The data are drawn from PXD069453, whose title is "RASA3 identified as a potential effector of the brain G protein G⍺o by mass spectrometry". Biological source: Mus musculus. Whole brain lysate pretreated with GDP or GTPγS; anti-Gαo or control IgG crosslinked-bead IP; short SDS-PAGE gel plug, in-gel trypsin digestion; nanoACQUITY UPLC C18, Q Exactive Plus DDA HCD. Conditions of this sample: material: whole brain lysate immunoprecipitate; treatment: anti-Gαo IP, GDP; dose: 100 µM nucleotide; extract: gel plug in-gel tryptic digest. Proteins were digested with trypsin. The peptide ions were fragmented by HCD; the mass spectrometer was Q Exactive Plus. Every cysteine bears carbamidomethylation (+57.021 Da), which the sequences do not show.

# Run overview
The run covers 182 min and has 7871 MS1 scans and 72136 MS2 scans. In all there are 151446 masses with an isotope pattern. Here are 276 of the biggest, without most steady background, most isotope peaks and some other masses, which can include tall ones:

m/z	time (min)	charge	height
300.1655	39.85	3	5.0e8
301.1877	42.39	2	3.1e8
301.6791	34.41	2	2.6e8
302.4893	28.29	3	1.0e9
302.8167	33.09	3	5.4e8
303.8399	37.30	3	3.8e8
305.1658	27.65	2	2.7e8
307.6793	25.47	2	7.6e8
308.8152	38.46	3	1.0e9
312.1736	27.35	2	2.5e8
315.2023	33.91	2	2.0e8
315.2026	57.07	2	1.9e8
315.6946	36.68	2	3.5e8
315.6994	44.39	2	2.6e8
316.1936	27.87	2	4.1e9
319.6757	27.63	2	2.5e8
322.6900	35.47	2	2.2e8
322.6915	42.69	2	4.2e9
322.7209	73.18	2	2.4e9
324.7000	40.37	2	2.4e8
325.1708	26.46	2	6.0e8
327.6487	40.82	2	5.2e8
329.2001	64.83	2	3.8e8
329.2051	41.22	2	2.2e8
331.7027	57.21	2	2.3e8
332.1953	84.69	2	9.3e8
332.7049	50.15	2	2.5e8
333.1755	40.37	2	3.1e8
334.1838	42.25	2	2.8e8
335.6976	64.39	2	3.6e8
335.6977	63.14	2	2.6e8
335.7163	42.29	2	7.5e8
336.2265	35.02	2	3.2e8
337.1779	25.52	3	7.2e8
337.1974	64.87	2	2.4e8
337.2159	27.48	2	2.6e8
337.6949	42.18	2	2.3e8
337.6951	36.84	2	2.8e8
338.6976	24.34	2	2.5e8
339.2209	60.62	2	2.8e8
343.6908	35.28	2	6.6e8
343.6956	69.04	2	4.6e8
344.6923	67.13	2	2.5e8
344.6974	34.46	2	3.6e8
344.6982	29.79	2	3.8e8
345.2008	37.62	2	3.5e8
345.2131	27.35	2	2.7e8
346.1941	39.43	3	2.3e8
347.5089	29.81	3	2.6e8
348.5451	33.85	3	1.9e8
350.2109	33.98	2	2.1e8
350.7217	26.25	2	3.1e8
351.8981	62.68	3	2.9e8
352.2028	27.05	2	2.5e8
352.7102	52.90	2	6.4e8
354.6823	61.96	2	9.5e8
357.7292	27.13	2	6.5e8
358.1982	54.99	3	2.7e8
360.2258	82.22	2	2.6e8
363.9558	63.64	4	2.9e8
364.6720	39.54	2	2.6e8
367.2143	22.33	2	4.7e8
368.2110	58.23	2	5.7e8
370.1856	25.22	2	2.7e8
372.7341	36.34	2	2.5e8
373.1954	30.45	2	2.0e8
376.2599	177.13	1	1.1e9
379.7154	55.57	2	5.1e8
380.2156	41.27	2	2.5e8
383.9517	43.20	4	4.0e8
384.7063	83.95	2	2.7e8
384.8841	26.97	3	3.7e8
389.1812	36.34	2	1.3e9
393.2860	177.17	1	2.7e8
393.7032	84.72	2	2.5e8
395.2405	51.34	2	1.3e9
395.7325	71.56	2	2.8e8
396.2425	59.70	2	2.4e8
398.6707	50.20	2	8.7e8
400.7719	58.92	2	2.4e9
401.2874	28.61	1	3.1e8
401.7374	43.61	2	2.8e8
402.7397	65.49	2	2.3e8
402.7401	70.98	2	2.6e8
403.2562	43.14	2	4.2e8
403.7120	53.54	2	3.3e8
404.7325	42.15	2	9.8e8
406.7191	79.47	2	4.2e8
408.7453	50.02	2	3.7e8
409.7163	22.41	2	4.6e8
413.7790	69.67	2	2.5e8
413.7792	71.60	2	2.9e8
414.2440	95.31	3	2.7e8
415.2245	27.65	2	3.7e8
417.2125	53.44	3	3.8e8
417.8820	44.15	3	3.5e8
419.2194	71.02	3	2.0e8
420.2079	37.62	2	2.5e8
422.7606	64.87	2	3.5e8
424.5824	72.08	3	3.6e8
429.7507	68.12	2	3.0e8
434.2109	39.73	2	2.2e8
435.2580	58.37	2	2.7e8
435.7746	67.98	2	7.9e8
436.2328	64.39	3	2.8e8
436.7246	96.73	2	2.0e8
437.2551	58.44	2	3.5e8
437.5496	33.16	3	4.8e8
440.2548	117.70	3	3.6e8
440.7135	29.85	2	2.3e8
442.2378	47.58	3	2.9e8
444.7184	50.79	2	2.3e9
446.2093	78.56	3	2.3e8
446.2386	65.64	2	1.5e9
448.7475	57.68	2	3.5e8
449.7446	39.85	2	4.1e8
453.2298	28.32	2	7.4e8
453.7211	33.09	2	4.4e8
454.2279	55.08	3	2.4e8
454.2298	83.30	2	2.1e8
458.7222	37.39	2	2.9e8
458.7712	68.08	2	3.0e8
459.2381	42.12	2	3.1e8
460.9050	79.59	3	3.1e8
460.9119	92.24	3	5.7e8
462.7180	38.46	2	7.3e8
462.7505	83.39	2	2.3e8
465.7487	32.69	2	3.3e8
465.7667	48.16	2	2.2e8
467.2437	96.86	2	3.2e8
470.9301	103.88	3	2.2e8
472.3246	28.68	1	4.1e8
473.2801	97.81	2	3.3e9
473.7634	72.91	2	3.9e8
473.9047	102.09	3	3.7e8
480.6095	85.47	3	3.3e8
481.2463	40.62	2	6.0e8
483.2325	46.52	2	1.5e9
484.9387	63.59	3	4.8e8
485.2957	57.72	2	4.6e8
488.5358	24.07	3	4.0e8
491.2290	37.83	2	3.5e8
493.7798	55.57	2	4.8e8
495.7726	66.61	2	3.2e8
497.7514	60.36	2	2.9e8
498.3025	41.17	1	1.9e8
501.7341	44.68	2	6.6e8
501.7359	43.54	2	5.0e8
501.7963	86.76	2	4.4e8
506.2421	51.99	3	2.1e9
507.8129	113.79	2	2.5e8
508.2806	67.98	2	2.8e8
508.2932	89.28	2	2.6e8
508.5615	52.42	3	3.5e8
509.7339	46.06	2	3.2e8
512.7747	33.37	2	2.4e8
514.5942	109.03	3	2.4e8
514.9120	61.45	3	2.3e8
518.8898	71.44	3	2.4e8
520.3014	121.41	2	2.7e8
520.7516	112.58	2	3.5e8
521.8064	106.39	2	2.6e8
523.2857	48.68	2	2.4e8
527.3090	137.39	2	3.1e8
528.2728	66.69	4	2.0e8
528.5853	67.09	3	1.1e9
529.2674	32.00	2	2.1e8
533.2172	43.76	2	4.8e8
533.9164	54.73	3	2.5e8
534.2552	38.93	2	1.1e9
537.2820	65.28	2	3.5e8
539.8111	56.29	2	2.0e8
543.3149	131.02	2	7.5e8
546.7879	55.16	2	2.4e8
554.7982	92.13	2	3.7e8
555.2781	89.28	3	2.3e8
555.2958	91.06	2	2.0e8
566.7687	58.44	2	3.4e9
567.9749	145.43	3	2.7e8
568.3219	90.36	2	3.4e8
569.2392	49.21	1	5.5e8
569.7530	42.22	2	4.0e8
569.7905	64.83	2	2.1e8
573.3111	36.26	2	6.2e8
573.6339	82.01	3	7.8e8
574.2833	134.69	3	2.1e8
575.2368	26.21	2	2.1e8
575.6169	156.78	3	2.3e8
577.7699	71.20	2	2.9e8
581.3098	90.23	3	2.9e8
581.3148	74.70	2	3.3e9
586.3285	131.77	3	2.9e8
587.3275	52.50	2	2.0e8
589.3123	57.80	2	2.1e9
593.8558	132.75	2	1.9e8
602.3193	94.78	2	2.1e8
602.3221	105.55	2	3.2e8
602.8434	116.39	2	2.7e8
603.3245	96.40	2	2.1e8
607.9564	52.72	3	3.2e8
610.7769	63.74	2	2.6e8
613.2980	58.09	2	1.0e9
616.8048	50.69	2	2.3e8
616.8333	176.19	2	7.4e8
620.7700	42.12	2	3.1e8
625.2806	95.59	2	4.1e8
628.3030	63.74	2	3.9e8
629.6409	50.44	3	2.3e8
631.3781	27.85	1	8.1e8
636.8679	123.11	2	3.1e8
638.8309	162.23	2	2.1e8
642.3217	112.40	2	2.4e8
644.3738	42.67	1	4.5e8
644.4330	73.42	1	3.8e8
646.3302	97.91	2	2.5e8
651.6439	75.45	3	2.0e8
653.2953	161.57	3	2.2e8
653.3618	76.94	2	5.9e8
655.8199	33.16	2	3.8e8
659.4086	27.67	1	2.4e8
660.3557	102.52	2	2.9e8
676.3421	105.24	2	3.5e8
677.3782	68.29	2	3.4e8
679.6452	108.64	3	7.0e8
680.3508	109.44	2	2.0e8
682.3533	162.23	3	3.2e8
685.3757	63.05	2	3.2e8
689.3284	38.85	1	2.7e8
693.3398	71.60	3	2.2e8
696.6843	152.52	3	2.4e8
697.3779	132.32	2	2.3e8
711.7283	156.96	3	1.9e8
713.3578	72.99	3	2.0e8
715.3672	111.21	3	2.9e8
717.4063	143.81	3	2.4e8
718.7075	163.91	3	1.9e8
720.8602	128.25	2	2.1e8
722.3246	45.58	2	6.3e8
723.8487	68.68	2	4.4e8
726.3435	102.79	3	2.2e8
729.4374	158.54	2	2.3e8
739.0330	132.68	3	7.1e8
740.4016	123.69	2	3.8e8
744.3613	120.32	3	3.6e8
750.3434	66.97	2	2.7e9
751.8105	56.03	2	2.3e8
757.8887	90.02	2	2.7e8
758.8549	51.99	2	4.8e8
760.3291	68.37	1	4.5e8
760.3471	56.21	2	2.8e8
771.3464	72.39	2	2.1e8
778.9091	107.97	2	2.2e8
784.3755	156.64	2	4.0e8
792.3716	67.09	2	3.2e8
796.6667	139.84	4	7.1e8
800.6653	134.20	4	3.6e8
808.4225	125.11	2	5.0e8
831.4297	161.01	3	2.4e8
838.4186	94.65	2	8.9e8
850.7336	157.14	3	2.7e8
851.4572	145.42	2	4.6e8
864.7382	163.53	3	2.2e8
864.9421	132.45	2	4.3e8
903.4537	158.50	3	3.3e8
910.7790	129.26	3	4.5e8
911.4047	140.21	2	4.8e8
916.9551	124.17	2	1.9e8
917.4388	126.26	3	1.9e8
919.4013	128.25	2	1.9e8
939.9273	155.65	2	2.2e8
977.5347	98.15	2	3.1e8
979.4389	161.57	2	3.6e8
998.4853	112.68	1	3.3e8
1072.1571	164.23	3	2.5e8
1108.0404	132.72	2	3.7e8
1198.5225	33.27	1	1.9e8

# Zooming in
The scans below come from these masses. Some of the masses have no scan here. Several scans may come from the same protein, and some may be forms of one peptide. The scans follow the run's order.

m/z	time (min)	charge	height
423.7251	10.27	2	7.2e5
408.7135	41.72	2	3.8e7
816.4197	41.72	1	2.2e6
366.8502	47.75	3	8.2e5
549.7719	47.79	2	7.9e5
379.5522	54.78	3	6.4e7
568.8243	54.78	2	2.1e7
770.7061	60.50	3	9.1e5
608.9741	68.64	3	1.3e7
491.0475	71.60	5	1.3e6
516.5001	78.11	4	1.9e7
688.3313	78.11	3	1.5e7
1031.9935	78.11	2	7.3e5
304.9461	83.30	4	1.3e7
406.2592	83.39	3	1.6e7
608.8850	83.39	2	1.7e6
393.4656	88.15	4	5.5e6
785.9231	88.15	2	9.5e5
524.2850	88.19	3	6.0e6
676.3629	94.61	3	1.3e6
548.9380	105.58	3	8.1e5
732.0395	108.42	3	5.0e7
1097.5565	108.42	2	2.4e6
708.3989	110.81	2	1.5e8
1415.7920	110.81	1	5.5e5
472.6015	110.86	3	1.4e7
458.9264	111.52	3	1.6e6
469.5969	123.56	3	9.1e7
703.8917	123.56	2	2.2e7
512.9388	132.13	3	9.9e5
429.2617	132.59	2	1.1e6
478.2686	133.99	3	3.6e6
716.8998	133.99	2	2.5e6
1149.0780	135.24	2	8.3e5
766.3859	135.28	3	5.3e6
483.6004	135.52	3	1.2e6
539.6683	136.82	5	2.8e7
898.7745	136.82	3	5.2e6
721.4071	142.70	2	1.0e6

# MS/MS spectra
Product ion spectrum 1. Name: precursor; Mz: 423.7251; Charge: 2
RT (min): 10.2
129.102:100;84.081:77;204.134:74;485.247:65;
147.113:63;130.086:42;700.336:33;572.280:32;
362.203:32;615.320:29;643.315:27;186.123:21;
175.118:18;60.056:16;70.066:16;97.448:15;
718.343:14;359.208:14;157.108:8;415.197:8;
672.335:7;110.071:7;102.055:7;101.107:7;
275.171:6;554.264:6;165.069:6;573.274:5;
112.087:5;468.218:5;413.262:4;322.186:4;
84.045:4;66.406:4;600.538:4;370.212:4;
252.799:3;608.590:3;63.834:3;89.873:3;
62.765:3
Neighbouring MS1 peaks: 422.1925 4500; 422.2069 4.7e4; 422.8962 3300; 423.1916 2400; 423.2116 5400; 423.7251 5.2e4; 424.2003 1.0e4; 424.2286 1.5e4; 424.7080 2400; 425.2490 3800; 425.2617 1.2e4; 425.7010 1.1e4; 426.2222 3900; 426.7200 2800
ID: RAAADSAGK - confident, 99%
Annotated peaks: 147.113 y1 +K | 204.134 y2 +G | 275.171 y3 +A | 362.203 y4 +S | 485.247 b5 | 572.280 b6 +S | 643.315 b7 +A | 700.336 b8 +G | 129.102 y1-18 | 130.086 y1-17 | 186.123 y2-18 | 672.335 y8-18 | 468.218 b5-17 | 554.264 b6-18 | 615.320 a7 | 84.081 imm(K-17) | 101.107 imm(K) | 112.087 imm(R-17)

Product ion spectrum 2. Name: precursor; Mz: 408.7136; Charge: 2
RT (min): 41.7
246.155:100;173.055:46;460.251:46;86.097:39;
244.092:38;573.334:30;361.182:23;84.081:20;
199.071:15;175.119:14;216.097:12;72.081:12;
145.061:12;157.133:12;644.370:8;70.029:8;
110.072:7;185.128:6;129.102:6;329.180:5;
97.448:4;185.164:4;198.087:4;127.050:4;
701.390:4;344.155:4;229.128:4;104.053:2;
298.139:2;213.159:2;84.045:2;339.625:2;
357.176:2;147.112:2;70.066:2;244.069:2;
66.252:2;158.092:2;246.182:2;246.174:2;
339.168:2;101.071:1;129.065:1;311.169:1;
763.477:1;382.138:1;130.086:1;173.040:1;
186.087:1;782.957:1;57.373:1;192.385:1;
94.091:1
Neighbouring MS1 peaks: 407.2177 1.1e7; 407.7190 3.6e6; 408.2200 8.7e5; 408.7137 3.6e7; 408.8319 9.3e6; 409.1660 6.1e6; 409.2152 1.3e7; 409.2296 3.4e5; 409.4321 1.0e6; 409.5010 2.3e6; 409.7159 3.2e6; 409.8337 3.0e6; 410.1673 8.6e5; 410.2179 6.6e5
ID: N[Deamidated]GALVDAR - confident, 99%
Annotated peaks: 175.119 y1 +R | 246.155 y2 +A | 361.182 y3 +D | 460.251 y4 +V | 573.334 y5 +L | 644.370 y6 +A | 701.390 y7 +G | 173.055 b2 +N[Deamidated]G | 244.092 b3 +A | 357.176 b4 +L | 158.092 y1-17 | 229.128 y2-17 | 344.155 y3-17 | 339.168 b4-18 | 145.061 a2 | 216.097 a3 | 329.180 a4 | 101.071 internal-GA-28 | 129.065 internal-GA | 157.133 internal-AL-28 | 185.128 internal-AL | 185.164 internal-LV-28 | 213.159 internal-LV | 72.081 imm(V) | 86.097 imm(L/I)

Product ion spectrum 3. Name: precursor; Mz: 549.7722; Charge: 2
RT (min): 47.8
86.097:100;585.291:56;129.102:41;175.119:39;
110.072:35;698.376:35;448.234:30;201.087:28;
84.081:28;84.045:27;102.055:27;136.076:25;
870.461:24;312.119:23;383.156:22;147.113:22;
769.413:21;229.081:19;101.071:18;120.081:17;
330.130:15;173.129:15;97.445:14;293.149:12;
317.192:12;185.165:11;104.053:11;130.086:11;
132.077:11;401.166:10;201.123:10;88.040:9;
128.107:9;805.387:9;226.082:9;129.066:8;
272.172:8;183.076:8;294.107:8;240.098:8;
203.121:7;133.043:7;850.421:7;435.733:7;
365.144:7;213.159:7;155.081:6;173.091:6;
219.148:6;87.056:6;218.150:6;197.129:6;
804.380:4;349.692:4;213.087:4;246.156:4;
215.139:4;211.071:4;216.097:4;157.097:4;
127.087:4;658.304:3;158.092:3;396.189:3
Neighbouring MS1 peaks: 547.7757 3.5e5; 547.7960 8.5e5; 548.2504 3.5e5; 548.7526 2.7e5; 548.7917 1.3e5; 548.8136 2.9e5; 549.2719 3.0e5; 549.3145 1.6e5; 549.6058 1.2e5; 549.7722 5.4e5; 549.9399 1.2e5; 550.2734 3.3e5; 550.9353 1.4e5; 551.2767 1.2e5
ID: [Acetyl]-GETALHMAAR - fairly confident, 85%
Annotated peaks: 175.119 y1 +R | 246.156 y2 +A | 317.192 y3 +A | 448.234 y4 +M | 585.291 y5 +H | 293.149 y5^2 | 698.376 y6 +L | 349.692 y6^2 | 769.413 y7 +A | 870.461 y8 +T | 435.733 y8^2 | 229.081 b2 +[Acetyl]-GE | 330.130 b3 +T | 401.166 b4 +A | 158.092 y1-17 | 211.071 b2-18 | 312.119 b3-18 | 383.156 b4-18 | 201.087 a2 | 155.081 internal-TA-18 | 173.091 internal-TA | 84.045 imm(E-18) | 86.097 imm(L/I) | 102.055 imm(E) | 104.053 imm(M) | 110.072 imm(H)

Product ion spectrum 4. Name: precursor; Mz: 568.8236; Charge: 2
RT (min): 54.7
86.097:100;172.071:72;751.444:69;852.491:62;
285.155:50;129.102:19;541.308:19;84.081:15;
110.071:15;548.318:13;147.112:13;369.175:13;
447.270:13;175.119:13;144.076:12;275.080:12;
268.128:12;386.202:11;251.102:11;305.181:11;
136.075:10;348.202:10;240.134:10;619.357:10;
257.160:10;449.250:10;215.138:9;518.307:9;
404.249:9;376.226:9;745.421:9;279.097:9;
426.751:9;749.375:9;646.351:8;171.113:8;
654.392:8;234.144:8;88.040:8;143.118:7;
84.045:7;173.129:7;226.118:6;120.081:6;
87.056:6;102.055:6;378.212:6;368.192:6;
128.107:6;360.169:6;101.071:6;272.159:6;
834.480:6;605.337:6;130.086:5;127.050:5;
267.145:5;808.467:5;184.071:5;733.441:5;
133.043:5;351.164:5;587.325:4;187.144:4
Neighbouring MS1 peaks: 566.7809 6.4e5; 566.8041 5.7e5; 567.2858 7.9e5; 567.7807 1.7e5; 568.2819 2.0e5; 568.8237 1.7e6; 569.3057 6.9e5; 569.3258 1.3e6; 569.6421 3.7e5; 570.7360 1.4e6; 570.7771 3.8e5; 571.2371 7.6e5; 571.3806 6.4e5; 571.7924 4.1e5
ID: NGITPLHVASK - confident, 99%
Annotated peaks: 147.112 y1 +K | 234.144 y2 +S | 305.181 y3 +A | 404.249 y4 +V | 541.308 y5 +H | 654.392 y6 +L | 751.444 y7 +P | 376.226 y7^2 | 852.491 y8 +T | 426.751 y8^2 | 172.071 b2 +NG | 285.155 b3 +I | 386.202 b4 +T | 129.102 y1-18 | 130.086 y1-17 | 834.480 y8-18 | 267.145 b3-18 | 268.128 b3-17 | 368.192 b4-18 | 369.175 b4-17 | 87.056 a1 | 144.076 a2 | 257.160 a3 | 143.118 internal-GI-28 | 171.113 internal-GI | 187.144 internal-IT-28 | 215.138 internal-IT | 272.159 internal-GIT | 348.202 internal-PLH | 447.270 internal-PLHV | 449.250 internal-TPLH | 518.307 internal-PLHVA | 605.337 internal-PLHVAS | 84.081 imm(K-17) | 86.097 imm(L/I) | 110.071 imm(H)

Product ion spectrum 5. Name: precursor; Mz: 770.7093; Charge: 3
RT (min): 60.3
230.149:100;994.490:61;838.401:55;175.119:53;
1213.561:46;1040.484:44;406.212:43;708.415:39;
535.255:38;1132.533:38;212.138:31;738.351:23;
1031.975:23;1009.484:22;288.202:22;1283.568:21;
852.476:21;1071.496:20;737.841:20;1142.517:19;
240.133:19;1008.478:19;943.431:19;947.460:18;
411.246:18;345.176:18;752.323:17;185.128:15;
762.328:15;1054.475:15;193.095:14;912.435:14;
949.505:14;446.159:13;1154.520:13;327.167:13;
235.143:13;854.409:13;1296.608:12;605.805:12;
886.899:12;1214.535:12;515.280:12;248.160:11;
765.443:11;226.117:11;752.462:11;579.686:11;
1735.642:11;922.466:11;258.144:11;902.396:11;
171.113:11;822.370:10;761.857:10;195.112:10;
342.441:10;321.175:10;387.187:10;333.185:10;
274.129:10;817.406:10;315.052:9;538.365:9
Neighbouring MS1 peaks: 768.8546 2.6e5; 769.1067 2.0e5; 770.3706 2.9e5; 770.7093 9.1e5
ID: TKN[Deamidated]GLSPLHM[Oxidation]AAQGDHVECVK picked at isotope +1 - fairly confident, 90%
Annotated peaks: 406.212 y3 +CVK | 535.255 y4 +E | 943.431 y8 | 1071.496 y9 +Q | 1142.517 y10 +A | 1213.561 y11 +A | 854.409 y15^2 | 1040.484 y19^2 | 230.149 b2 +TK | 345.176 b3 +N[Deamidated] | 515.280 b5 +GL | 258.144 b5^2 | 949.505 b9 | 838.401 b16^2 | 1054.475 y9-17 | 1008.478 y19-64^2 | 1031.975 y19-17^2 | 212.138 b2-18 | 327.167 b3-18 | 171.113 internal-GL

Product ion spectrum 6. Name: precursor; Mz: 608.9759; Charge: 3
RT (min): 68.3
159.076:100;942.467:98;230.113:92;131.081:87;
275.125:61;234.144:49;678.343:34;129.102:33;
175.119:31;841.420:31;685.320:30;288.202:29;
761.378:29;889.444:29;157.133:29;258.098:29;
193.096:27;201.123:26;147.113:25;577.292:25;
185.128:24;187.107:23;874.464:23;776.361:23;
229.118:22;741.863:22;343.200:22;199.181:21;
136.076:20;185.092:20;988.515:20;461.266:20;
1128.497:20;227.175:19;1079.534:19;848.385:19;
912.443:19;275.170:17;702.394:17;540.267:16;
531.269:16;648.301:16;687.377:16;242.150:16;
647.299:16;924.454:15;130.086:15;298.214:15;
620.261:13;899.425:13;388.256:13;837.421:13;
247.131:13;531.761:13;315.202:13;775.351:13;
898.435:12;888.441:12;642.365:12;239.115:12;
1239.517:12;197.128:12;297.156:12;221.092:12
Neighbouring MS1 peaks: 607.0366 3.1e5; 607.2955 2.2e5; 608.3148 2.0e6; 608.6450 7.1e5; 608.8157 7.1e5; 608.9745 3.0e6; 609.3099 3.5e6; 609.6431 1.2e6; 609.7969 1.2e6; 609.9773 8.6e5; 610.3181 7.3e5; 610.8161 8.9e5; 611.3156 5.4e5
ID: SAALLLQN[Deamidated]DHNADVQSK - fairly confident, 90%
Annotated peaks: 147.113 y1 +K | 234.144 y2 +S | 461.266 y4 +VQ | 761.378 y7 +NAD | 898.435 y8 +H | 1128.497 y10 +N[Deamidated]D | 685.320 y12^2 +LQ | 741.863 y13^2 +L | 159.076 b2 +SA | 230.113 b3 +A | 343.200 b4 +L | 129.102 y1-18 | 130.086 y1-17 | 1239.517 y11-17 | 620.261 y11-17^2 | 131.081 a2 | 315.202 a4 | 298.214 internal-ALL

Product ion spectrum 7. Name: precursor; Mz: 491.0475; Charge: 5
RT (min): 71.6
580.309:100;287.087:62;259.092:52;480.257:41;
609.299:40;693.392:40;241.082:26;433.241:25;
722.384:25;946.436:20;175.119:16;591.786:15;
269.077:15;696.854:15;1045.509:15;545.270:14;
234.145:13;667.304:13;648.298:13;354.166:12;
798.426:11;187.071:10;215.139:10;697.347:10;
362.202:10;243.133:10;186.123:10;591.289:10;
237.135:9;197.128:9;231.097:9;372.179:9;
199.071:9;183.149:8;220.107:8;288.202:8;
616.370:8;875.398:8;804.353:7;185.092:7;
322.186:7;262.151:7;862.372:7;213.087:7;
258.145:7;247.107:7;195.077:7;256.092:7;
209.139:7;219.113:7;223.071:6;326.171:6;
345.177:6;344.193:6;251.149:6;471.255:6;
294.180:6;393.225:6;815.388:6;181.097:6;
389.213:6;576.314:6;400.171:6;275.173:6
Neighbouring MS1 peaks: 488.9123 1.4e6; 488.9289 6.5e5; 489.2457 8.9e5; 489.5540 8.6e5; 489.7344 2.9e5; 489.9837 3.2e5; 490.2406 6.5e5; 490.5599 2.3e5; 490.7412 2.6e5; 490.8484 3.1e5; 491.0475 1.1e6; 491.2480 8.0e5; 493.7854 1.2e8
ID: AAADSAGKN[Deamidated]GLTPLHVAAHYDNQK picked at isotope +1 - fairly confident, 90%
Annotated peaks: 275.173 y2 +QK | 389.213 y3 +N | 667.304 y5 +YD | 875.398 y7 +AH | 946.436 y8 +A | 1045.509 y9 +V | 591.786 y10^2 +H | 696.854 y12^2 +PL | 258.145 y2-17 | 186.123 a3

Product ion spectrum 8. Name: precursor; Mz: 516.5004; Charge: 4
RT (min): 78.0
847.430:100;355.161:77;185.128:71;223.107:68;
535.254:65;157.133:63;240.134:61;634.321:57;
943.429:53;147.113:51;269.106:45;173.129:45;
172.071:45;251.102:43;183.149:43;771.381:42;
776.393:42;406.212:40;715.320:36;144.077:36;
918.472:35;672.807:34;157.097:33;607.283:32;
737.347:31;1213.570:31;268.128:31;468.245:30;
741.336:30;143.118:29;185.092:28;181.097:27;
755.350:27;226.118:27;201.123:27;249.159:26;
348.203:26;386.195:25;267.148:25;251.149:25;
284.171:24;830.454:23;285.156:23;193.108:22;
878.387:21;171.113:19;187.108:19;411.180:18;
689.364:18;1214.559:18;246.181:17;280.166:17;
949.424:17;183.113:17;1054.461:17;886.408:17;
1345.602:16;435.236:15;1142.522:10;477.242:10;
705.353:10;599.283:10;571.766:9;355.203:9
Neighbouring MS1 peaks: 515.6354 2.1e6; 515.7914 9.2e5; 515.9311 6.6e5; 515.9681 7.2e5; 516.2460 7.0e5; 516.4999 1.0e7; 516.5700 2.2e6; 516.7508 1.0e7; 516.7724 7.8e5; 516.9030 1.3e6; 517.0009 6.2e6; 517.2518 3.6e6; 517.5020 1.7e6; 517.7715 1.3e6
ID: NGLSPLHMAAQGDHVECVK - confident, 99%
Annotated peaks: 147.113 y1 +K | 246.181 y2 +V | 406.212 y3 +C | 535.254 y4 +E | 268.128 y4^2 | 634.321 y5 +V | 771.381 y6 +H | 386.195 y6^2 | 886.408 y7 +D | 943.429 y8 +G | 1142.522 y10 +AQ | 571.766 y10^2 | 1213.570 y11 +A | 607.283 y11^2 | 672.807 y12^2 +M | 741.336 y13^2 +H | 172.071 b2 +NG | 285.156 b3 +L | 1054.461 y9-17 | 267.148 b3-18 | 355.161 b4-17 | 144.077 a2 | 348.203 internal-PLH | 411.180 internal-HMAA | 435.236 internal-SPLH

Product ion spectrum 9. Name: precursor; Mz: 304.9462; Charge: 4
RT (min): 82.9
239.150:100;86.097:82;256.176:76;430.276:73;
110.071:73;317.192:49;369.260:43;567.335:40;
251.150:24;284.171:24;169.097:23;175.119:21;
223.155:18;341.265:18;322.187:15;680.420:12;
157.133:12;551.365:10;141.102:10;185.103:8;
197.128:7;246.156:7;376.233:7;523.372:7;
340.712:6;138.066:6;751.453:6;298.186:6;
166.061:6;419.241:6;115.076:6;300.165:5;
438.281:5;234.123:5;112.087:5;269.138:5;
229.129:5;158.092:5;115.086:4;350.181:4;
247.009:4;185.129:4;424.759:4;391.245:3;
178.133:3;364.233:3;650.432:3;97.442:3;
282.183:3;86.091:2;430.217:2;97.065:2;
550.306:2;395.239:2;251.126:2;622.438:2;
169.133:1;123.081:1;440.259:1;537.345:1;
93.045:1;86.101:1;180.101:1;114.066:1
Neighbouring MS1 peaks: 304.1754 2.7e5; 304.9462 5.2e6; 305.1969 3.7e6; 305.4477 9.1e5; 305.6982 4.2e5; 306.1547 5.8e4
ID: VRLPALHIAAR - confident, 99%
Annotated peaks: 175.119 y1 +R | 246.156 y2 +A | 317.192 y3 +A | 430.276 y4 +I | 567.335 y5 +H | 284.171 y5^2 | 680.420 y6 +L | 340.712 y6^2 | 751.453 y7 +A | 376.233 y7^2 | 424.759 y8^2 +P | 256.176 b2 +VR | 369.260 b3 +L | 537.345 b5 +PA | 650.432 b6 +L | 158.092 y1-17 | 229.129 y2-17 | 300.165 y3-17 | 550.306 y5-17 | 239.150 b2-17 | 341.265 a3 | 622.438 a6 | 141.102 internal-PA-28 | 157.133 internal-AL-28 | 169.097 internal-PA | 185.129 internal-AL | 223.155 internal-LH-28 | 251.150 internal-LH | 282.183 internal-LPA | 322.187 internal-ALH | 364.233 internal-LHI | 419.241 internal-PALH | 438.281 internal-RLPA | 86.097 imm(L/I) | 110.071 imm(H) | 112.087 imm(R-17)

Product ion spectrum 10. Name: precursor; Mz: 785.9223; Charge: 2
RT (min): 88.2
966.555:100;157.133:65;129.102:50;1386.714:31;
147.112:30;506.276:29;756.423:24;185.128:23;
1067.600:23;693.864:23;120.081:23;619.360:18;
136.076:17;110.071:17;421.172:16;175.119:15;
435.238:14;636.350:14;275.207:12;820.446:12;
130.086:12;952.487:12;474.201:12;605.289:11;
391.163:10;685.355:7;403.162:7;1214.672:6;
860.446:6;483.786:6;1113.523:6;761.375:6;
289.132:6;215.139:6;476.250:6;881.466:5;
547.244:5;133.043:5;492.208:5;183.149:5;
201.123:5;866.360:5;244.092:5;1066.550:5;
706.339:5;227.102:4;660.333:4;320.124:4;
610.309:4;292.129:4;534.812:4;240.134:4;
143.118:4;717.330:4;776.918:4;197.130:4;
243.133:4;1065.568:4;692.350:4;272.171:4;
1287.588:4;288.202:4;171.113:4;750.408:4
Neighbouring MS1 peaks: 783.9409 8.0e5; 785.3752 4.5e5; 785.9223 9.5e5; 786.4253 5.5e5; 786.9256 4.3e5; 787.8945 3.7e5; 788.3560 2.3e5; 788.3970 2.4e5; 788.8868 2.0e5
ID: ALN[Deamidated]GFTPLHIACKK - confident, 99%
Annotated peaks: 147.112 y1 +K | 275.207 y2 +K | 435.238 y3 +C | 506.276 y4 +A | 619.360 y5 +I | 756.423 y6 +H | 966.555 y8 +PL | 483.786 y8^2 | 1067.600 y9 +T | 1214.672 y10 +F | 636.350 y11^2 +G | 1386.714 y12 +N[Deamidated] | 693.864 y12^2 | 750.408 y13^2 +L | 185.128 b2 +AL | 605.289 b6 | 952.487 b9 +PLH | 1065.568 b10 +I | 129.102 y1-18 | 130.086 y1-17 | 685.355 y12-17^2 | 157.133 a2 | 776.918 precursor-18^2 | 289.132 internal-CK | 320.124 internal-N[Deamidated]GF | 421.172 internal-N[Deamidated]GFT | 692.350 internal-PLHIAC | 110.071 imm(H) | 120.081 imm(F) | 133.043 imm(C(cam))

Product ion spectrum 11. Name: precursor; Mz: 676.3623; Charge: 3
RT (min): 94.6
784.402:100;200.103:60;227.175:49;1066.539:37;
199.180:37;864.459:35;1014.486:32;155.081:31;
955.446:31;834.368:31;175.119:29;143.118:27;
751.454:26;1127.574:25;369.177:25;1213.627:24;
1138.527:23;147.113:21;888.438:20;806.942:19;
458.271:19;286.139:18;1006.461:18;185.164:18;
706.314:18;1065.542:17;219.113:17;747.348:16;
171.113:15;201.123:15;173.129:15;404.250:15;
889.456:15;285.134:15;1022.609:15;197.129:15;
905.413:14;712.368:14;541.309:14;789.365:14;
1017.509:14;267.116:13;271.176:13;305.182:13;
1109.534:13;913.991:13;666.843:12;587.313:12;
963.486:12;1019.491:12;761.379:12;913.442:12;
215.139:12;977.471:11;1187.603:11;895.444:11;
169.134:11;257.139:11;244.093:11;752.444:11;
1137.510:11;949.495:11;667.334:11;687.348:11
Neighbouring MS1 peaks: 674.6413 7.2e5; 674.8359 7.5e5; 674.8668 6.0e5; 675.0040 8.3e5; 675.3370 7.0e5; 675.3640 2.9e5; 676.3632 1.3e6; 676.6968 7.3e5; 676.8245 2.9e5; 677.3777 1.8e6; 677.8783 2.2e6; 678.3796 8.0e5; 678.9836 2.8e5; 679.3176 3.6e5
ID: GAAVDFTARN[Deamidated]GITPLHVASK picked at isotope +1 - leaning, 80%
Annotated peaks: 147.113 y1 +K | 305.182 y3 +AS | 404.250 y4 +V | 541.309 y5 +H | 806.942 y15^2 | 864.459 y16^2 +D | 913.991 y17^2 +V | 200.103 b3 +GAA | 889.456 b9

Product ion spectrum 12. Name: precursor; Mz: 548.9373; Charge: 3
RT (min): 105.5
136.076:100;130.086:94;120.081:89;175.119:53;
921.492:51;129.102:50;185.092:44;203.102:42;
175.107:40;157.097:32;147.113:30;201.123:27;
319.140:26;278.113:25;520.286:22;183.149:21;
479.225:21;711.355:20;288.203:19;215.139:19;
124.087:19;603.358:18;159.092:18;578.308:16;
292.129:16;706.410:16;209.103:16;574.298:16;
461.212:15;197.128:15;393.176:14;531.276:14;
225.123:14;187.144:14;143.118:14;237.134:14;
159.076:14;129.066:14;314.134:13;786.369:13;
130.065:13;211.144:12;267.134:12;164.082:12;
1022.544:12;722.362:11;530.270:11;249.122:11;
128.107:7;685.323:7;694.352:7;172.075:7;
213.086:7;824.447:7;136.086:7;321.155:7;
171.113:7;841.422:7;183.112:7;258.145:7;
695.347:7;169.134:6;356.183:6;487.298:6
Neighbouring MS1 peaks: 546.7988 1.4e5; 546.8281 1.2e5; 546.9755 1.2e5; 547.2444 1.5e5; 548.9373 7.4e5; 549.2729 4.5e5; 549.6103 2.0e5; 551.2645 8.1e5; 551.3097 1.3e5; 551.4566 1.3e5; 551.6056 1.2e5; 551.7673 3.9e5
ID: TTESGFTPLHIAAHY - confident, 99%
Annotated peaks: 319.140 y2 +HY | 461.212 y4 +AA | 574.298 y5 +I | 711.355 y6 +H | 356.183 y6^2 | 824.447 y7 +L | 921.492 y8 +P | 1022.544 y9 +T | 203.102 b2 +TT | 185.092 b2-18 | 314.134 b3-18 | 175.107 a2 | 292.129 internal-SGF | 393.176 internal-SGFT | 603.358 internal-PLHIAA | 120.081 imm(F) | 136.076 imm(Y)

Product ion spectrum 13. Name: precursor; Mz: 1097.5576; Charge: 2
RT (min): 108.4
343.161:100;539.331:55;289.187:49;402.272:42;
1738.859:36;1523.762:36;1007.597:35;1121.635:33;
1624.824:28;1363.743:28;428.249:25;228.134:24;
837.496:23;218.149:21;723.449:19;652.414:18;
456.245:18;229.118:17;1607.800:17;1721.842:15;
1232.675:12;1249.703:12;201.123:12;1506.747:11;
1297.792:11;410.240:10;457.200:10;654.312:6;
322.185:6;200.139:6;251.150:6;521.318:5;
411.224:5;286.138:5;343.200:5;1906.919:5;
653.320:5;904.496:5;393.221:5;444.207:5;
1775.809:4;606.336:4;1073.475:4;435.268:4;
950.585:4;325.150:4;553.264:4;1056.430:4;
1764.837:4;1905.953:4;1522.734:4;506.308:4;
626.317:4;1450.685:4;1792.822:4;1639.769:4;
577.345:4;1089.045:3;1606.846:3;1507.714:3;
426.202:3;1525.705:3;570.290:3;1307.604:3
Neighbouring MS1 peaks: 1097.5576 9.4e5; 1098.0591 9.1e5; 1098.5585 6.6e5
ID: GGIDINTCNQNGLNALHLAAK - confident, 99%
Annotated peaks: 218.149 y2 +AK | 289.187 y3 +A | 402.272 y4 +L | 539.331 y5 +H | 652.414 y6 +L | 723.449 y7 +A | 837.496 y8 +N | 950.585 y9 +L | 1007.597 y10 +G | 1121.635 y11 +N | 1249.703 y12 +Q | 1363.743 y13 +N | 1523.762 y14 +C | 1624.824 y15 +T | 1738.859 y16 +N | 228.134 b3 +GGI | 343.161 b4 +D | 456.245 b5 +I | 570.290 b6 +N | 1073.475 b10 | 1792.822 b17 | 201.123 y2-17 | 1232.675 y12-17 | 1506.747 y14-17 | 1607.800 y15-17 | 1721.842 y16-17 | 325.150 b4-18 | 553.264 b6-17 | 653.320 b7-18 | 654.312 b7-17 | 1056.430 b10-17 | 1775.809 b17-17 | 200.139 a3 | 428.249 a5 | 1764.837 a17 | 1089.045 precursor-17^2 | 229.118 internal-ID | 251.150 internal-LH | 286.138 internal-GID | 322.185 internal-ALH | 393.221 internal-HLAA | 435.268 internal-ALHL | 444.207 internal-DINT

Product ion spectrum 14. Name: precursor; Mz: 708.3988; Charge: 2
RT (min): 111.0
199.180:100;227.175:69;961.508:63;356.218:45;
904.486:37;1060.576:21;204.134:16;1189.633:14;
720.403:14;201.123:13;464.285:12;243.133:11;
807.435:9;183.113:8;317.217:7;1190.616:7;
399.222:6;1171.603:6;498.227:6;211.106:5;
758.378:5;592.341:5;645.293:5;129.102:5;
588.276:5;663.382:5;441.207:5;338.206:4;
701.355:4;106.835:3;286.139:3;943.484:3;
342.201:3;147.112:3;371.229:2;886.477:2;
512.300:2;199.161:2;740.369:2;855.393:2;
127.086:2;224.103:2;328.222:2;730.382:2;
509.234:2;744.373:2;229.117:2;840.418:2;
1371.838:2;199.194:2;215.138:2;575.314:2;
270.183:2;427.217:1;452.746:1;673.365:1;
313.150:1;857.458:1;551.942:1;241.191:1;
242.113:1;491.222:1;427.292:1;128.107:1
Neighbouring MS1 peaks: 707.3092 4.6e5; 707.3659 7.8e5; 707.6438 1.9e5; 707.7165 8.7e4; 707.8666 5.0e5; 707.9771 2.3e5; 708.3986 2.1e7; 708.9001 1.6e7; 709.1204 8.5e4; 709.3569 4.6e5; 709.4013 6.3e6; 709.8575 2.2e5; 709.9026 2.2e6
ID: LIEVGPSGAQFLGK - confident, 99%
Annotated peaks: 147.112 y1 +K | 204.134 y2 +G | 317.217 y3 +L | 464.285 y4 +F | 592.341 y5 +Q | 663.382 y6 +A | 720.403 y7 +G | 807.435 y8 +S | 904.486 y9 +P | 452.746 y9^2 | 961.508 y10 +G | 1060.576 y11 +V | 227.175 b2 +LI | 356.218 b3 +E | 129.102 y1-18 | 575.314 y5-17 | 886.477 y9-18 | 1171.603 y12-18 | 338.206 b3-18 | 199.180 a2 | 328.222 a3 | 201.123 internal-EV-28 | 211.106 internal-EV-18 | 215.138 internal-IE-28 | 224.103 internal-GPS-18 | 229.117 internal-EV | 242.113 internal-GPS | 243.133 internal-IE | 286.139 internal-EVG | 313.150 internal-PSGA | 342.201 internal-IEV | 399.222 internal-IEVG | 441.207 internal-PSGAQ | 588.276 internal-PSGAQF

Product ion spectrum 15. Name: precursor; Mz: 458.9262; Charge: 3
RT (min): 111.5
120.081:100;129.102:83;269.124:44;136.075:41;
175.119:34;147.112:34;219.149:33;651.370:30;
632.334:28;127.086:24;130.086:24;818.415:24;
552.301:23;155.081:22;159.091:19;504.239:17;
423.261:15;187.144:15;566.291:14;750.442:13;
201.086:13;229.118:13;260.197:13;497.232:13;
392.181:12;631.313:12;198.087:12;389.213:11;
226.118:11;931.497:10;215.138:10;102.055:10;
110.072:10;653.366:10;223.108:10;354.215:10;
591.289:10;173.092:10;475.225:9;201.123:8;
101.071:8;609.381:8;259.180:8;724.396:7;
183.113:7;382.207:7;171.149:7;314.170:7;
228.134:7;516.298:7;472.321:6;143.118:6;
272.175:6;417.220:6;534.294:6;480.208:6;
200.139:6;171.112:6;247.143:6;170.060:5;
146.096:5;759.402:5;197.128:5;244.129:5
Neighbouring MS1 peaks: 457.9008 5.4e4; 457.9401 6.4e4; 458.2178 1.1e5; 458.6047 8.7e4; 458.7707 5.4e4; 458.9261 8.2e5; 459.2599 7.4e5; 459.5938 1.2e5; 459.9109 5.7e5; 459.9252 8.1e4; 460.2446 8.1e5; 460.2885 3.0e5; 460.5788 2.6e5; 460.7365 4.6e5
ID: [Delta:H(2)C(2)]-AGNLDKVVEYLK - fairly confident, 90%
Annotated peaks: 147.112 y1 +K | 260.197 y2 +L | 423.261 y3 +Y | 552.301 y4 +E | 651.370 y5 +V | 750.442 y6 +V | 155.081 b2 +[Delta:H(2)C(2)]-AG | 269.124 b3 +N | 382.207 b4 +L | 497.232 b5 +D | 724.396 b7 +KV | 129.102 y1-18 | 130.086 y1-17 | 534.294 y4-18 | 480.208 b5-17 | 127.086 a2 | 354.215 a4 | 392.181 internal-VEY | 102.055 imm(E) | 136.075 imm(Y)

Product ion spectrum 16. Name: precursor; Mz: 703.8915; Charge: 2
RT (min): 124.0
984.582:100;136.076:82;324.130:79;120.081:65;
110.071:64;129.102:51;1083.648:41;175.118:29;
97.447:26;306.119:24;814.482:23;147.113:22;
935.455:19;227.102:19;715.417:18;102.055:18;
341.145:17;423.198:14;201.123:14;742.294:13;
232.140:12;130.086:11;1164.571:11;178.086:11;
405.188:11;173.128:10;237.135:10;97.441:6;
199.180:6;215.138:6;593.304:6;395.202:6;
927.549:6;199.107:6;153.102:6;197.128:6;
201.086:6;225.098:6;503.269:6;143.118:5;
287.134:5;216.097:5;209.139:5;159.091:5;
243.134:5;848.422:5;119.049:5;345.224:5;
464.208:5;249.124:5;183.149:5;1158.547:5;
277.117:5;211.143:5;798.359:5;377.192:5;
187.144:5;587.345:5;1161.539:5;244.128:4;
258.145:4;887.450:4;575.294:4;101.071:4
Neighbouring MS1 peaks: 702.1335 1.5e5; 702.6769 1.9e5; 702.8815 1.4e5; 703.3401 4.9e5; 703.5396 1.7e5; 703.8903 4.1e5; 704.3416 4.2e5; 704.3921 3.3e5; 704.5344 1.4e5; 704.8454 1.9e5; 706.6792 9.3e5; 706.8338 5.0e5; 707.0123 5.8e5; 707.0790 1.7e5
ID: EGHVGLVQELLGR - confident, 99%
Annotated peaks: 175.118 y1 +R | 232.140 y2 +G | 345.224 y3 +L | 587.345 y5 +EL | 814.482 y7 +VQ | 984.582 y9 +GL | 1083.648 y10 +V | 324.130 b3 +EGH | 423.198 b4 +V | 593.304 b6 +GL | 306.119 b3-18 | 405.188 b4-18 | 575.294 b6-18 | 102.055 a1 | 395.202 a4 | 209.139 internal-HV-28 | 215.138 internal-EL-28 | 237.135 internal-HV | 243.134 internal-EL | 101.071 imm(Q) | 110.071 imm(H)

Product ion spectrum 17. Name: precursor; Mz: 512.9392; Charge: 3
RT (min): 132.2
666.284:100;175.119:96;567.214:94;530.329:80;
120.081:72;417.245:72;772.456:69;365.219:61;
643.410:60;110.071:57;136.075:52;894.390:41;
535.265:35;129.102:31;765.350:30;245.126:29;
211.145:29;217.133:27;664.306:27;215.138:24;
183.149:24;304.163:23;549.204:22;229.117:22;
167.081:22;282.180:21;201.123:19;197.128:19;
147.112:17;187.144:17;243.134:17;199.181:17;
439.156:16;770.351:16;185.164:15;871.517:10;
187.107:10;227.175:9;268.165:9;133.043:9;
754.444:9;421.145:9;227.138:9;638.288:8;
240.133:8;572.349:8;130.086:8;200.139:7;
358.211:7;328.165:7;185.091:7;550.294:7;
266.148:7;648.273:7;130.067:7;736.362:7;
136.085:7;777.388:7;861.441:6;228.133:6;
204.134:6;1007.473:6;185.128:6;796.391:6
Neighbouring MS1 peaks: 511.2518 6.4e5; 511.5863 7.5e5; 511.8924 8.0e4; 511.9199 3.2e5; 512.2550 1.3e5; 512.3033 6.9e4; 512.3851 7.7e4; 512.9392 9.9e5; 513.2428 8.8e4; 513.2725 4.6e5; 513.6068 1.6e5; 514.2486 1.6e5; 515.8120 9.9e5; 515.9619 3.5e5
ID: [Acetyl]-SGHDQVVELLLER - leaning, 80%
Annotated peaks: 175.119 y1 +R | 304.163 y2 +E | 417.245 y3 +L | 530.329 y4 +L | 643.410 y5 +L | 772.456 y6 +E | 871.517 y7 +V | 439.156 b4 | 567.214 b5 +Q | 666.284 b6 +V | 765.350 b7 +V | 894.390 b8 +E | 1007.473 b9 +L | 754.444 y6-18 | 421.145 b4-18 | 549.204 b5-18 | 648.273 b6-18 | 638.288 a6 | 199.181 internal-LL-28 | 200.139 internal-QV-28 | 201.123 internal-VE-28 | 215.138 internal-EL-28 | 227.175 internal-LL | 228.133 internal-QV | 229.117 internal-VE | 243.134 internal-EL | 110.071 imm(H)

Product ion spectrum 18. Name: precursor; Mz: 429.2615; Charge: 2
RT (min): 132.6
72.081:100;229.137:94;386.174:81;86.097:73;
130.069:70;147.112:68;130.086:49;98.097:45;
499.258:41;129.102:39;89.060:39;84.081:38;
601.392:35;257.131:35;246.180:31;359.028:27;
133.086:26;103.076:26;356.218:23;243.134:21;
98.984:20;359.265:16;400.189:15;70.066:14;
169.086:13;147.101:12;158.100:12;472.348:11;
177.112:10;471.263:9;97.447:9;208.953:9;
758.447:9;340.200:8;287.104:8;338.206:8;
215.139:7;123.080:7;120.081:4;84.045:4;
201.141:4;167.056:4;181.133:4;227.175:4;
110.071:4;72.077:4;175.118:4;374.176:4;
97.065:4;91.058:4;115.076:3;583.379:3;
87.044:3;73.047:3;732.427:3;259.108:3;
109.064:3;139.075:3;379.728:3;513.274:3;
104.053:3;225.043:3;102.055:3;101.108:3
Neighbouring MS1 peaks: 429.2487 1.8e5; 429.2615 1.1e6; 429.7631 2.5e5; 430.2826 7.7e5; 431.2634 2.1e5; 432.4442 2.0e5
ID: [Delta:H(2)C(2)]-VMELLVK - leaning, 80%
Annotated peaks: 147.112 y1 +K | 246.180 y2 +V | 359.265 y3 +L | 472.348 y4 +L | 601.392 y5 +E | 732.427 y6 +M | 257.131 b2 +[Delta:H(2)C(2)]-VM | 386.174 b3 +E | 499.258 b4 +L | 129.102 y1-18 | 130.086 y1-17 | 583.379 y5-18 | 98.097 a1 | 229.137 a2 | 471.263 a4 | 215.139 internal-EL-28 | 227.175 internal-LL | 243.134 internal-EL | 338.206 internal-ELL-18 | 356.218 internal-ELL | 374.176 internal-MEL | 72.081 imm(V) | 84.045 imm(E-18) | 84.081 imm(K-17) | 86.097 imm(L/I) | 101.108 imm(K) | 102.055 imm(E) | 104.053 imm(M)

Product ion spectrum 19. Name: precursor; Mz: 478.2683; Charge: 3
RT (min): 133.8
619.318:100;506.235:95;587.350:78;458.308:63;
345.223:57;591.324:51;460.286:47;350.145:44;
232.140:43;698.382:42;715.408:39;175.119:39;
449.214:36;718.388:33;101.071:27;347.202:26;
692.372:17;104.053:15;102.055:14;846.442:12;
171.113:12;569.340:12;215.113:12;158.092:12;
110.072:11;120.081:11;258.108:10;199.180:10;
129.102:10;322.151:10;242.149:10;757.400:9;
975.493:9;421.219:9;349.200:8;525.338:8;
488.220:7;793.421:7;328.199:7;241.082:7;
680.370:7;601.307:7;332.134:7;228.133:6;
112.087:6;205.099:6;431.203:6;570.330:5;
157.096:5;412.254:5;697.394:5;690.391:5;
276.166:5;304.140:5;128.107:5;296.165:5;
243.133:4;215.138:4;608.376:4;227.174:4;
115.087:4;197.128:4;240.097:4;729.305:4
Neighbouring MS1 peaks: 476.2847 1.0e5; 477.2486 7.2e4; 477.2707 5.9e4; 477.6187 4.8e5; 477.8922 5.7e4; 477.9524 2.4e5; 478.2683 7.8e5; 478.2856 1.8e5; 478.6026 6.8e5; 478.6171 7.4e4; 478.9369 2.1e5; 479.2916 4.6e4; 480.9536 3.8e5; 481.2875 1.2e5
Against scan 16, the neutral mass is about 26.01 Da heavier. Recurring here: that scan's y1, y2, y3 and y5. Shifted by that mass: scan 16's b3 to 350.145, b4 to 449.214, b6 to 619.318.
ID: [Delta:H(2)C(2)]-EGHVGLVQELLGR - fairly confident, 85%
Annotated peaks: 175.119 y1 +R | 232.140 y2 +G | 345.223 y3 +L | 458.308 y4 +L | 587.350 y5 +E | 715.408 y6 +Q | 350.145 b3 +[Delta:H(2)C(2)]-EGH | 449.214 b4 +V | 506.235 b5 +G | 619.318 b6 +L | 718.388 b7 +V | 846.442 b8 +Q | 975.493 b9 +E | 158.092 y1-17 | 215.113 y2-17 | 328.199 y3-17 | 569.340 y5-18 | 697.394 y6-18 | 698.382 y6-17 | 349.200 y6-18^2 | 332.134 b3-18 | 431.203 b4-18 | 488.220 b5-18 | 601.307 b6-18 | 322.151 a3 | 421.219 a4 | 591.324 a6 | 690.391 a7 | 129.102 internal-VG-28 | 157.096 internal-VG | 171.113 internal-GL | 199.180 internal-LL-28 | 215.138 internal-EL-28 | 227.174 internal-LL | 228.133 internal-VQ | 240.097 internal-QE-18 | 243.133 internal-EL | 258.108 internal-QE | 101.071 imm(Q) | 102.055 imm(E) | 110.072 imm(H) | 112.087 imm(R-17)

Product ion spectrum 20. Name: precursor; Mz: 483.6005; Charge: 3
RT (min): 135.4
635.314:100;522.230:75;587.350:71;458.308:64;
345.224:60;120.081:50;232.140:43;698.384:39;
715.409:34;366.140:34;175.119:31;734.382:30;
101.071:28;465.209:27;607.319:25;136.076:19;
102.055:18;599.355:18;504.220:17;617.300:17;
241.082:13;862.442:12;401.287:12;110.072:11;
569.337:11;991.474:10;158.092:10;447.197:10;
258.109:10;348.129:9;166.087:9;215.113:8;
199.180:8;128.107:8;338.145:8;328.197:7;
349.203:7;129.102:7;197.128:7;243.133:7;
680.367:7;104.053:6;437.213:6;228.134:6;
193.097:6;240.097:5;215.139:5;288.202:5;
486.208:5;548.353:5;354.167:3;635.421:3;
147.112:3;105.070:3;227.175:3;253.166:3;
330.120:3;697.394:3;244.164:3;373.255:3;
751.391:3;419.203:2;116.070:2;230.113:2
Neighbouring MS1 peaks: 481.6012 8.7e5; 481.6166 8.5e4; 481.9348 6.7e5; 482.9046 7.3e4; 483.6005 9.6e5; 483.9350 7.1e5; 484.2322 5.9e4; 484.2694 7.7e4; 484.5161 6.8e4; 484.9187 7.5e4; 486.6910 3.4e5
Relative to scan 16, the neutral mass is about 42.01 Da heavier. The peaks in common include scan 16's y1, y2, y3 and y5. Shifted by that mass: that scan's b3 to 366.140, b4 to 465.209, b6 to 635.314.
ID: [Acetyl]-EGHVGLVQELLGR - fairly confident, 90%
Annotated peaks: 175.119 y1 +R | 232.140 y2 +G | 345.224 y3 +L | 458.308 y4 +L | 587.350 y5 +E | 715.409 y6 +Q | 366.140 b3 +[Acetyl]-EGH | 465.209 b4 +V | 522.230 b5 +G | 635.314 b6 +L | 734.382 b7 +V | 862.442 b8 +Q | 991.474 b9 +E | 158.092 y1-17 | 215.113 y2-17 | 328.197 y3-17 | 569.337 y5-18 | 697.394 y6-18 | 698.384 y6-17 | 349.203 y6-18^2 | 348.129 b3-18 | 447.197 b4-18 | 504.220 b5-18 | 617.300 b6-18 | 338.145 a3 | 437.213 a4 | 607.319 a6 | 199.180 internal-LL-28 | 215.139 internal-EL-28 | 227.175 internal-LL | 228.134 internal-VQ | 230.113 internal-QE-28 | 240.097 internal-QE-18 | 243.133 internal-EL | 258.109 internal-QE | 101.071 imm(Q) | 102.055 imm(E) | 110.072 imm(H)

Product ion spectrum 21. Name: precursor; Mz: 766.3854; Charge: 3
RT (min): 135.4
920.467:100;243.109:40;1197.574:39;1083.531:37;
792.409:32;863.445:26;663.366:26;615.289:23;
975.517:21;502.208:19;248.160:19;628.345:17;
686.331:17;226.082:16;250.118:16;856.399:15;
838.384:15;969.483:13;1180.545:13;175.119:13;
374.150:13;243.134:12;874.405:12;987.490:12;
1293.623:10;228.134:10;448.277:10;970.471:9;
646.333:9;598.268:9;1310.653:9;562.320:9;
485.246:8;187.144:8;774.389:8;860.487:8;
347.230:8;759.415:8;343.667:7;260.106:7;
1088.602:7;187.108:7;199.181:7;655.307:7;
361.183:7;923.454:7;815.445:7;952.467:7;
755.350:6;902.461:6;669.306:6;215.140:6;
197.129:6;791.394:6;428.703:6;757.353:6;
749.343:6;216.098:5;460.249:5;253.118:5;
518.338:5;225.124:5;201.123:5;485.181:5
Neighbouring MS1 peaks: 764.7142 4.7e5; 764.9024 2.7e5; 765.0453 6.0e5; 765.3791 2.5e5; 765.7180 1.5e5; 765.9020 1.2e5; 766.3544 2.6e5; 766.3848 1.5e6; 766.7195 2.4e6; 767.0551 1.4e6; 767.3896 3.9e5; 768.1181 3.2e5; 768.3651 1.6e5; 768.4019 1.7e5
ID: NQMQIASTLLNYGAETNTVTK - confident, 99%
Annotated peaks: 248.160 y2 +TK | 347.230 y3 +V | 448.277 y4 +T | 562.320 y5 +N | 663.366 y6 +T | 792.409 y7 +E | 863.445 y8 +A | 920.467 y9 +G | 1083.531 y10 +Y | 1197.574 y11 +N | 1310.653 y12 +L | 243.109 b2 +NQ | 374.150 b3 +M | 502.208 b4 +Q | 615.289 b5 +I | 686.331 b6 +A | 874.405 b8 +ST | 987.490 b9 +L | 902.461 y9-18 | 1180.545 y11-17 | 1293.623 y12-17 | 226.082 b2-17 | 485.181 b4-17 | 598.268 b5-17 | 669.306 b6-17 | 755.350 b7-18 | 856.399 b8-18 | 969.483 b9-18 | 970.471 b9-17 | 187.144 internal-TL-28 | 197.129 internal-TL-18 | 201.123 internal-TV | 215.140 internal-TL | 216.098 internal-TN | 228.134 internal-LN | 260.106 internal-QM

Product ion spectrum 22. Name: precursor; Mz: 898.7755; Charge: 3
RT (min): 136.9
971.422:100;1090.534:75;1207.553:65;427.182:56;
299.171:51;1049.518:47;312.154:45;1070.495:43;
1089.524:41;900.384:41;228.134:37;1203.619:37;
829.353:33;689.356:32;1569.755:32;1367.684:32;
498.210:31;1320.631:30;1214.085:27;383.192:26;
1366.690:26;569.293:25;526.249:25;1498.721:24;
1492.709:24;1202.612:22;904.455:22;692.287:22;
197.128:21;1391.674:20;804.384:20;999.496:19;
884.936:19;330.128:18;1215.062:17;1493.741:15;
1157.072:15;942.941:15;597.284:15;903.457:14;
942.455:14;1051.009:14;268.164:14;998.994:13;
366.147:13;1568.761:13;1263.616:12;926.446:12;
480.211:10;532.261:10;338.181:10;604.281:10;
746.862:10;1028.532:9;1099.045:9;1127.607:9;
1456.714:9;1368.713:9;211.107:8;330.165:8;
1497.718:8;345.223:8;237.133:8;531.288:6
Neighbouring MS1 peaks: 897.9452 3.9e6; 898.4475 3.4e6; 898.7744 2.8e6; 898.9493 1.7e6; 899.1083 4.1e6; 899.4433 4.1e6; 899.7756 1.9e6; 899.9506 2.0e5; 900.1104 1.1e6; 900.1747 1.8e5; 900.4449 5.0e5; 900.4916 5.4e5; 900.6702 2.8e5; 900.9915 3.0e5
ID: APVDDVTLDYLTALHVAAHCGHYR - confident, 99%
Annotated peaks: 338.181 y2 +YR | 532.261 y4 +GH | 692.287 y5 +C | 829.353 y6 +H | 900.384 y7 +A | 971.422 y8 +A | 1070.495 y9 +V | 1207.553 y10 +H | 604.281 y10^2 | 1320.631 y11 +L | 1391.674 y12 +A | 1492.709 y13 +T | 746.862 y13^2 | 884.936 y15^2 +YL | 942.455 y16^2 +D | 998.994 y17^2 +L | 1049.518 y18^2 +T | 1099.045 y19^2 +V | 1214.085 y21^2 +DD | 1263.616 y22^2 +V | 268.164 b3 +APV | 383.192 b4 +D | 498.210 b5 +D | 597.284 b6 +V | 926.446 b9 +TLD | 1089.524 b10 +Y | 1202.612 b11 +L | 1090.534 y19-17^2 | 480.211 b5-18 | 569.293 a6 | 197.128 internal-PV | 237.133 internal-HV | 312.154 internal-PVD | 330.128 internal-VDD | 330.165 internal-TLD | 427.182 internal-PVDD | 526.249 internal-PVDDV | 999.496 y17^2+i
Apparently also in the isolation window: VQAMYIWVDGTGEGLR, 2+, precursor 897.95. Ions: 228.134 b2 | 299.171 b3 | 345.223 y3 | 531.288 y5 | 689.356 y7 | 804.384 y8 | 903.457 y9

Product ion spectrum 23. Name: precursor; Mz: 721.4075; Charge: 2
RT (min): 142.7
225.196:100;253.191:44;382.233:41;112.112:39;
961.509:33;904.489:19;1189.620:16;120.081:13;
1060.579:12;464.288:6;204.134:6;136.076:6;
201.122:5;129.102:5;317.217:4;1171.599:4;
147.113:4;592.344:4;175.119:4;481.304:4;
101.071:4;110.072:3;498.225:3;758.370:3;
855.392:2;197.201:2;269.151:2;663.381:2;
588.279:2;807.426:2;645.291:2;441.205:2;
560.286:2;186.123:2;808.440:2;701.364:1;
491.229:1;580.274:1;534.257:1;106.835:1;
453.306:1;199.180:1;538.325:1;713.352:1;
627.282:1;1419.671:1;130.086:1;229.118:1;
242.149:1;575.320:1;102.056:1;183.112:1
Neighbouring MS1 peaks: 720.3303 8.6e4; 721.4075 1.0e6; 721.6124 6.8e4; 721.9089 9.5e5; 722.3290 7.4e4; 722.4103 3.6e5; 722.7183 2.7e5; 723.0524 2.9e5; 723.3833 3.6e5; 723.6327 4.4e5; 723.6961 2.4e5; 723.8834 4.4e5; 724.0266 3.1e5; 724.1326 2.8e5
Relative to scan 14, the neutral mass is about 26.02 Da heavier. Recurring here: scan 14's y2, y3, y4, y5, y6, y9, y10 and y11. Shifted by that mass: scan 14's b2 to 253.191, b3 to 382.233.
ID: [Delta:H(2)C(2)]-LIEVGPSGAQFLGK - fairly confident, 85%
Annotated peaks: 147.113 y1 +K | 204.134 y2 +G | 317.217 y3 +L | 464.288 y4 +F | 592.344 y5 +Q | 663.381 y6 +A | 904.489 y9 +PSG | 961.509 y10 +G | 1060.579 y11 +V | 1189.620 y12 +E | 253.191 b2 +[Delta:H(2)C(2)]-LI | 382.233 b3 +E | 481.304 b4 +V | 538.325 b5 +G | 129.102 y1-18 | 130.086 y1-17 | 186.123 y2-18 | 575.320 y5-17 | 1171.599 y12-18 | 112.112 a1 | 225.196 a2 | 453.306 a4 | 201.122 internal-EV-28 | 229.118 internal-EV | 441.205 internal-PSGAQ | 588.279 internal-PSGAQF | 101.071 imm(Q) | 102.056 imm(E) | 120.081 imm(F)

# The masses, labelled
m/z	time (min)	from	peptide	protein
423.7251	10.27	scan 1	RAAADSAGK	Ank2
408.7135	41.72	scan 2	N[Deamidated]GALVDAR	Ank2
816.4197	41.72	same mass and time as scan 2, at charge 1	N[Deamidated]GALVDAR	Ank2
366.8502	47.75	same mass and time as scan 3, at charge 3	[Acetyl]-GETALHMAAR	Ank2 (or a close relative)
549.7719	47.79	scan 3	[Acetyl]-GETALHMAAR	Ank2 (or a close relative)
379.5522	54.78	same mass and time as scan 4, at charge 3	NGITPLHVASK	Ank2
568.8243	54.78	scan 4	NGITPLHVASK	Ank2
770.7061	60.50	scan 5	TKN[Deamidated]GLSPLHM[Oxidation]AAQGDHVECVK picked at isotope +1	Ank2
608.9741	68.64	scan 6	SAALLLQN[Deamidated]DHNADVQSK	Ank2
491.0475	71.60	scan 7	AAADSAGKN[Deamidated]GLTPLHVAAHYDNQK picked at isotope +1	Ank2
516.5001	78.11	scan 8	NGLSPLHMAAQGDHVECVK	Ank2
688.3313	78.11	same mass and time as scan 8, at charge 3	NGLSPLHMAAQGDHVECVK	Ank2
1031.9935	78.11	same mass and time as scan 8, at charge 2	NGLSPLHMAAQGDHVECVK	Ank2
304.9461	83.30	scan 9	VRLPALHIAAR	Ank2 (or a close relative)
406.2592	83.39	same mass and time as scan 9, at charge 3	VRLPALHIAAR	Ank2 (or a close relative)
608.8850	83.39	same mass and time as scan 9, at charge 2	VRLPALHIAAR	Ank2 (or a close relative)
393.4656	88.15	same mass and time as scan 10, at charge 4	ALN[Deamidated]GFTPLHIACKK	Ank2 (or a close relative)
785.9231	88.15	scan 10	ALN[Deamidated]GFTPLHIACKK	Ank2 (or a close relative)
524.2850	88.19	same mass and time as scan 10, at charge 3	ALN[Deamidated]GFTPLHIACKK	Ank2 (or a close relative)
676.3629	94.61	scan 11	GAAVDFTARN[Deamidated]GITPLHVASK picked at isotope +1 (uncertain)	Ank2, if the peptide is right
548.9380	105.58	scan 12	TTESGFTPLHIAAHY	Ank2
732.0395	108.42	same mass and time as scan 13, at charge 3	GGIDINTCNQNGLNALHLAAK	Ank2
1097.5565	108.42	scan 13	GGIDINTCNQNGLNALHLAAK	Ank2
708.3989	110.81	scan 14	LIEVGPSGAQFLGK	a variant or close relative of Ank2
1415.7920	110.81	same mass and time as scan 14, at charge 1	LIEVGPSGAQFLGK	a variant or close relative of Ank2
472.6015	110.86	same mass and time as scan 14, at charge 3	LIEVGPSGAQFLGK	a variant or close relative of Ank2
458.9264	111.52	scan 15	[Delta:H(2)C(2)]-AGNLDKVVEYLK	Ank2
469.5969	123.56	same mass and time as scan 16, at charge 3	EGHVGLVQELLGR	Ank2
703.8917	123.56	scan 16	EGHVGLVQELLGR	Ank2
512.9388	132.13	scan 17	[Acetyl]-SGHDQVVELLLER (uncertain)	Ank2, if the peptide is right
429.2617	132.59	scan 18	[Delta:H(2)C(2)]-VMELLVK (uncertain)	Ank2, if the peptide is right
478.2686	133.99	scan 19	[Delta:H(2)C(2)]-EGHVGLVQELLGR	Ank2
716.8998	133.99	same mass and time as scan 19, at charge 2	[Delta:H(2)C(2)]-EGHVGLVQELLGR	Ank2
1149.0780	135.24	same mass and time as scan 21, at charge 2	NQMQIASTLLNYGAETNTVTK	Ank2
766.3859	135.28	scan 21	NQMQIASTLLNYGAETNTVTK	Ank2
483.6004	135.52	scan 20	[Acetyl]-EGHVGLVQELLGR	Ank2
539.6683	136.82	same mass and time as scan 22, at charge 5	APVDDVTLDYLTALHVAAHCGHYR	Ank2
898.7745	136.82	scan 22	APVDDVTLDYLTALHVAAHCGHYR	Ank2
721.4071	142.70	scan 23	[Delta:H(2)C(2)]-LIEVGPSGAQFLGK	a variant or close relative of Ank2

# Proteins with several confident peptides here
- Scans 1, 2, 3, 4, 5, 6, 7, 8, 9, 10, 12, 13, 14, 15, 16, 19, 20, 21, 22 and 23: 17 peptides of Ankyrin-2 (Ank2, Q8C8R3) or of its close relatives. Scans 11, 17 and 18 may belong here too.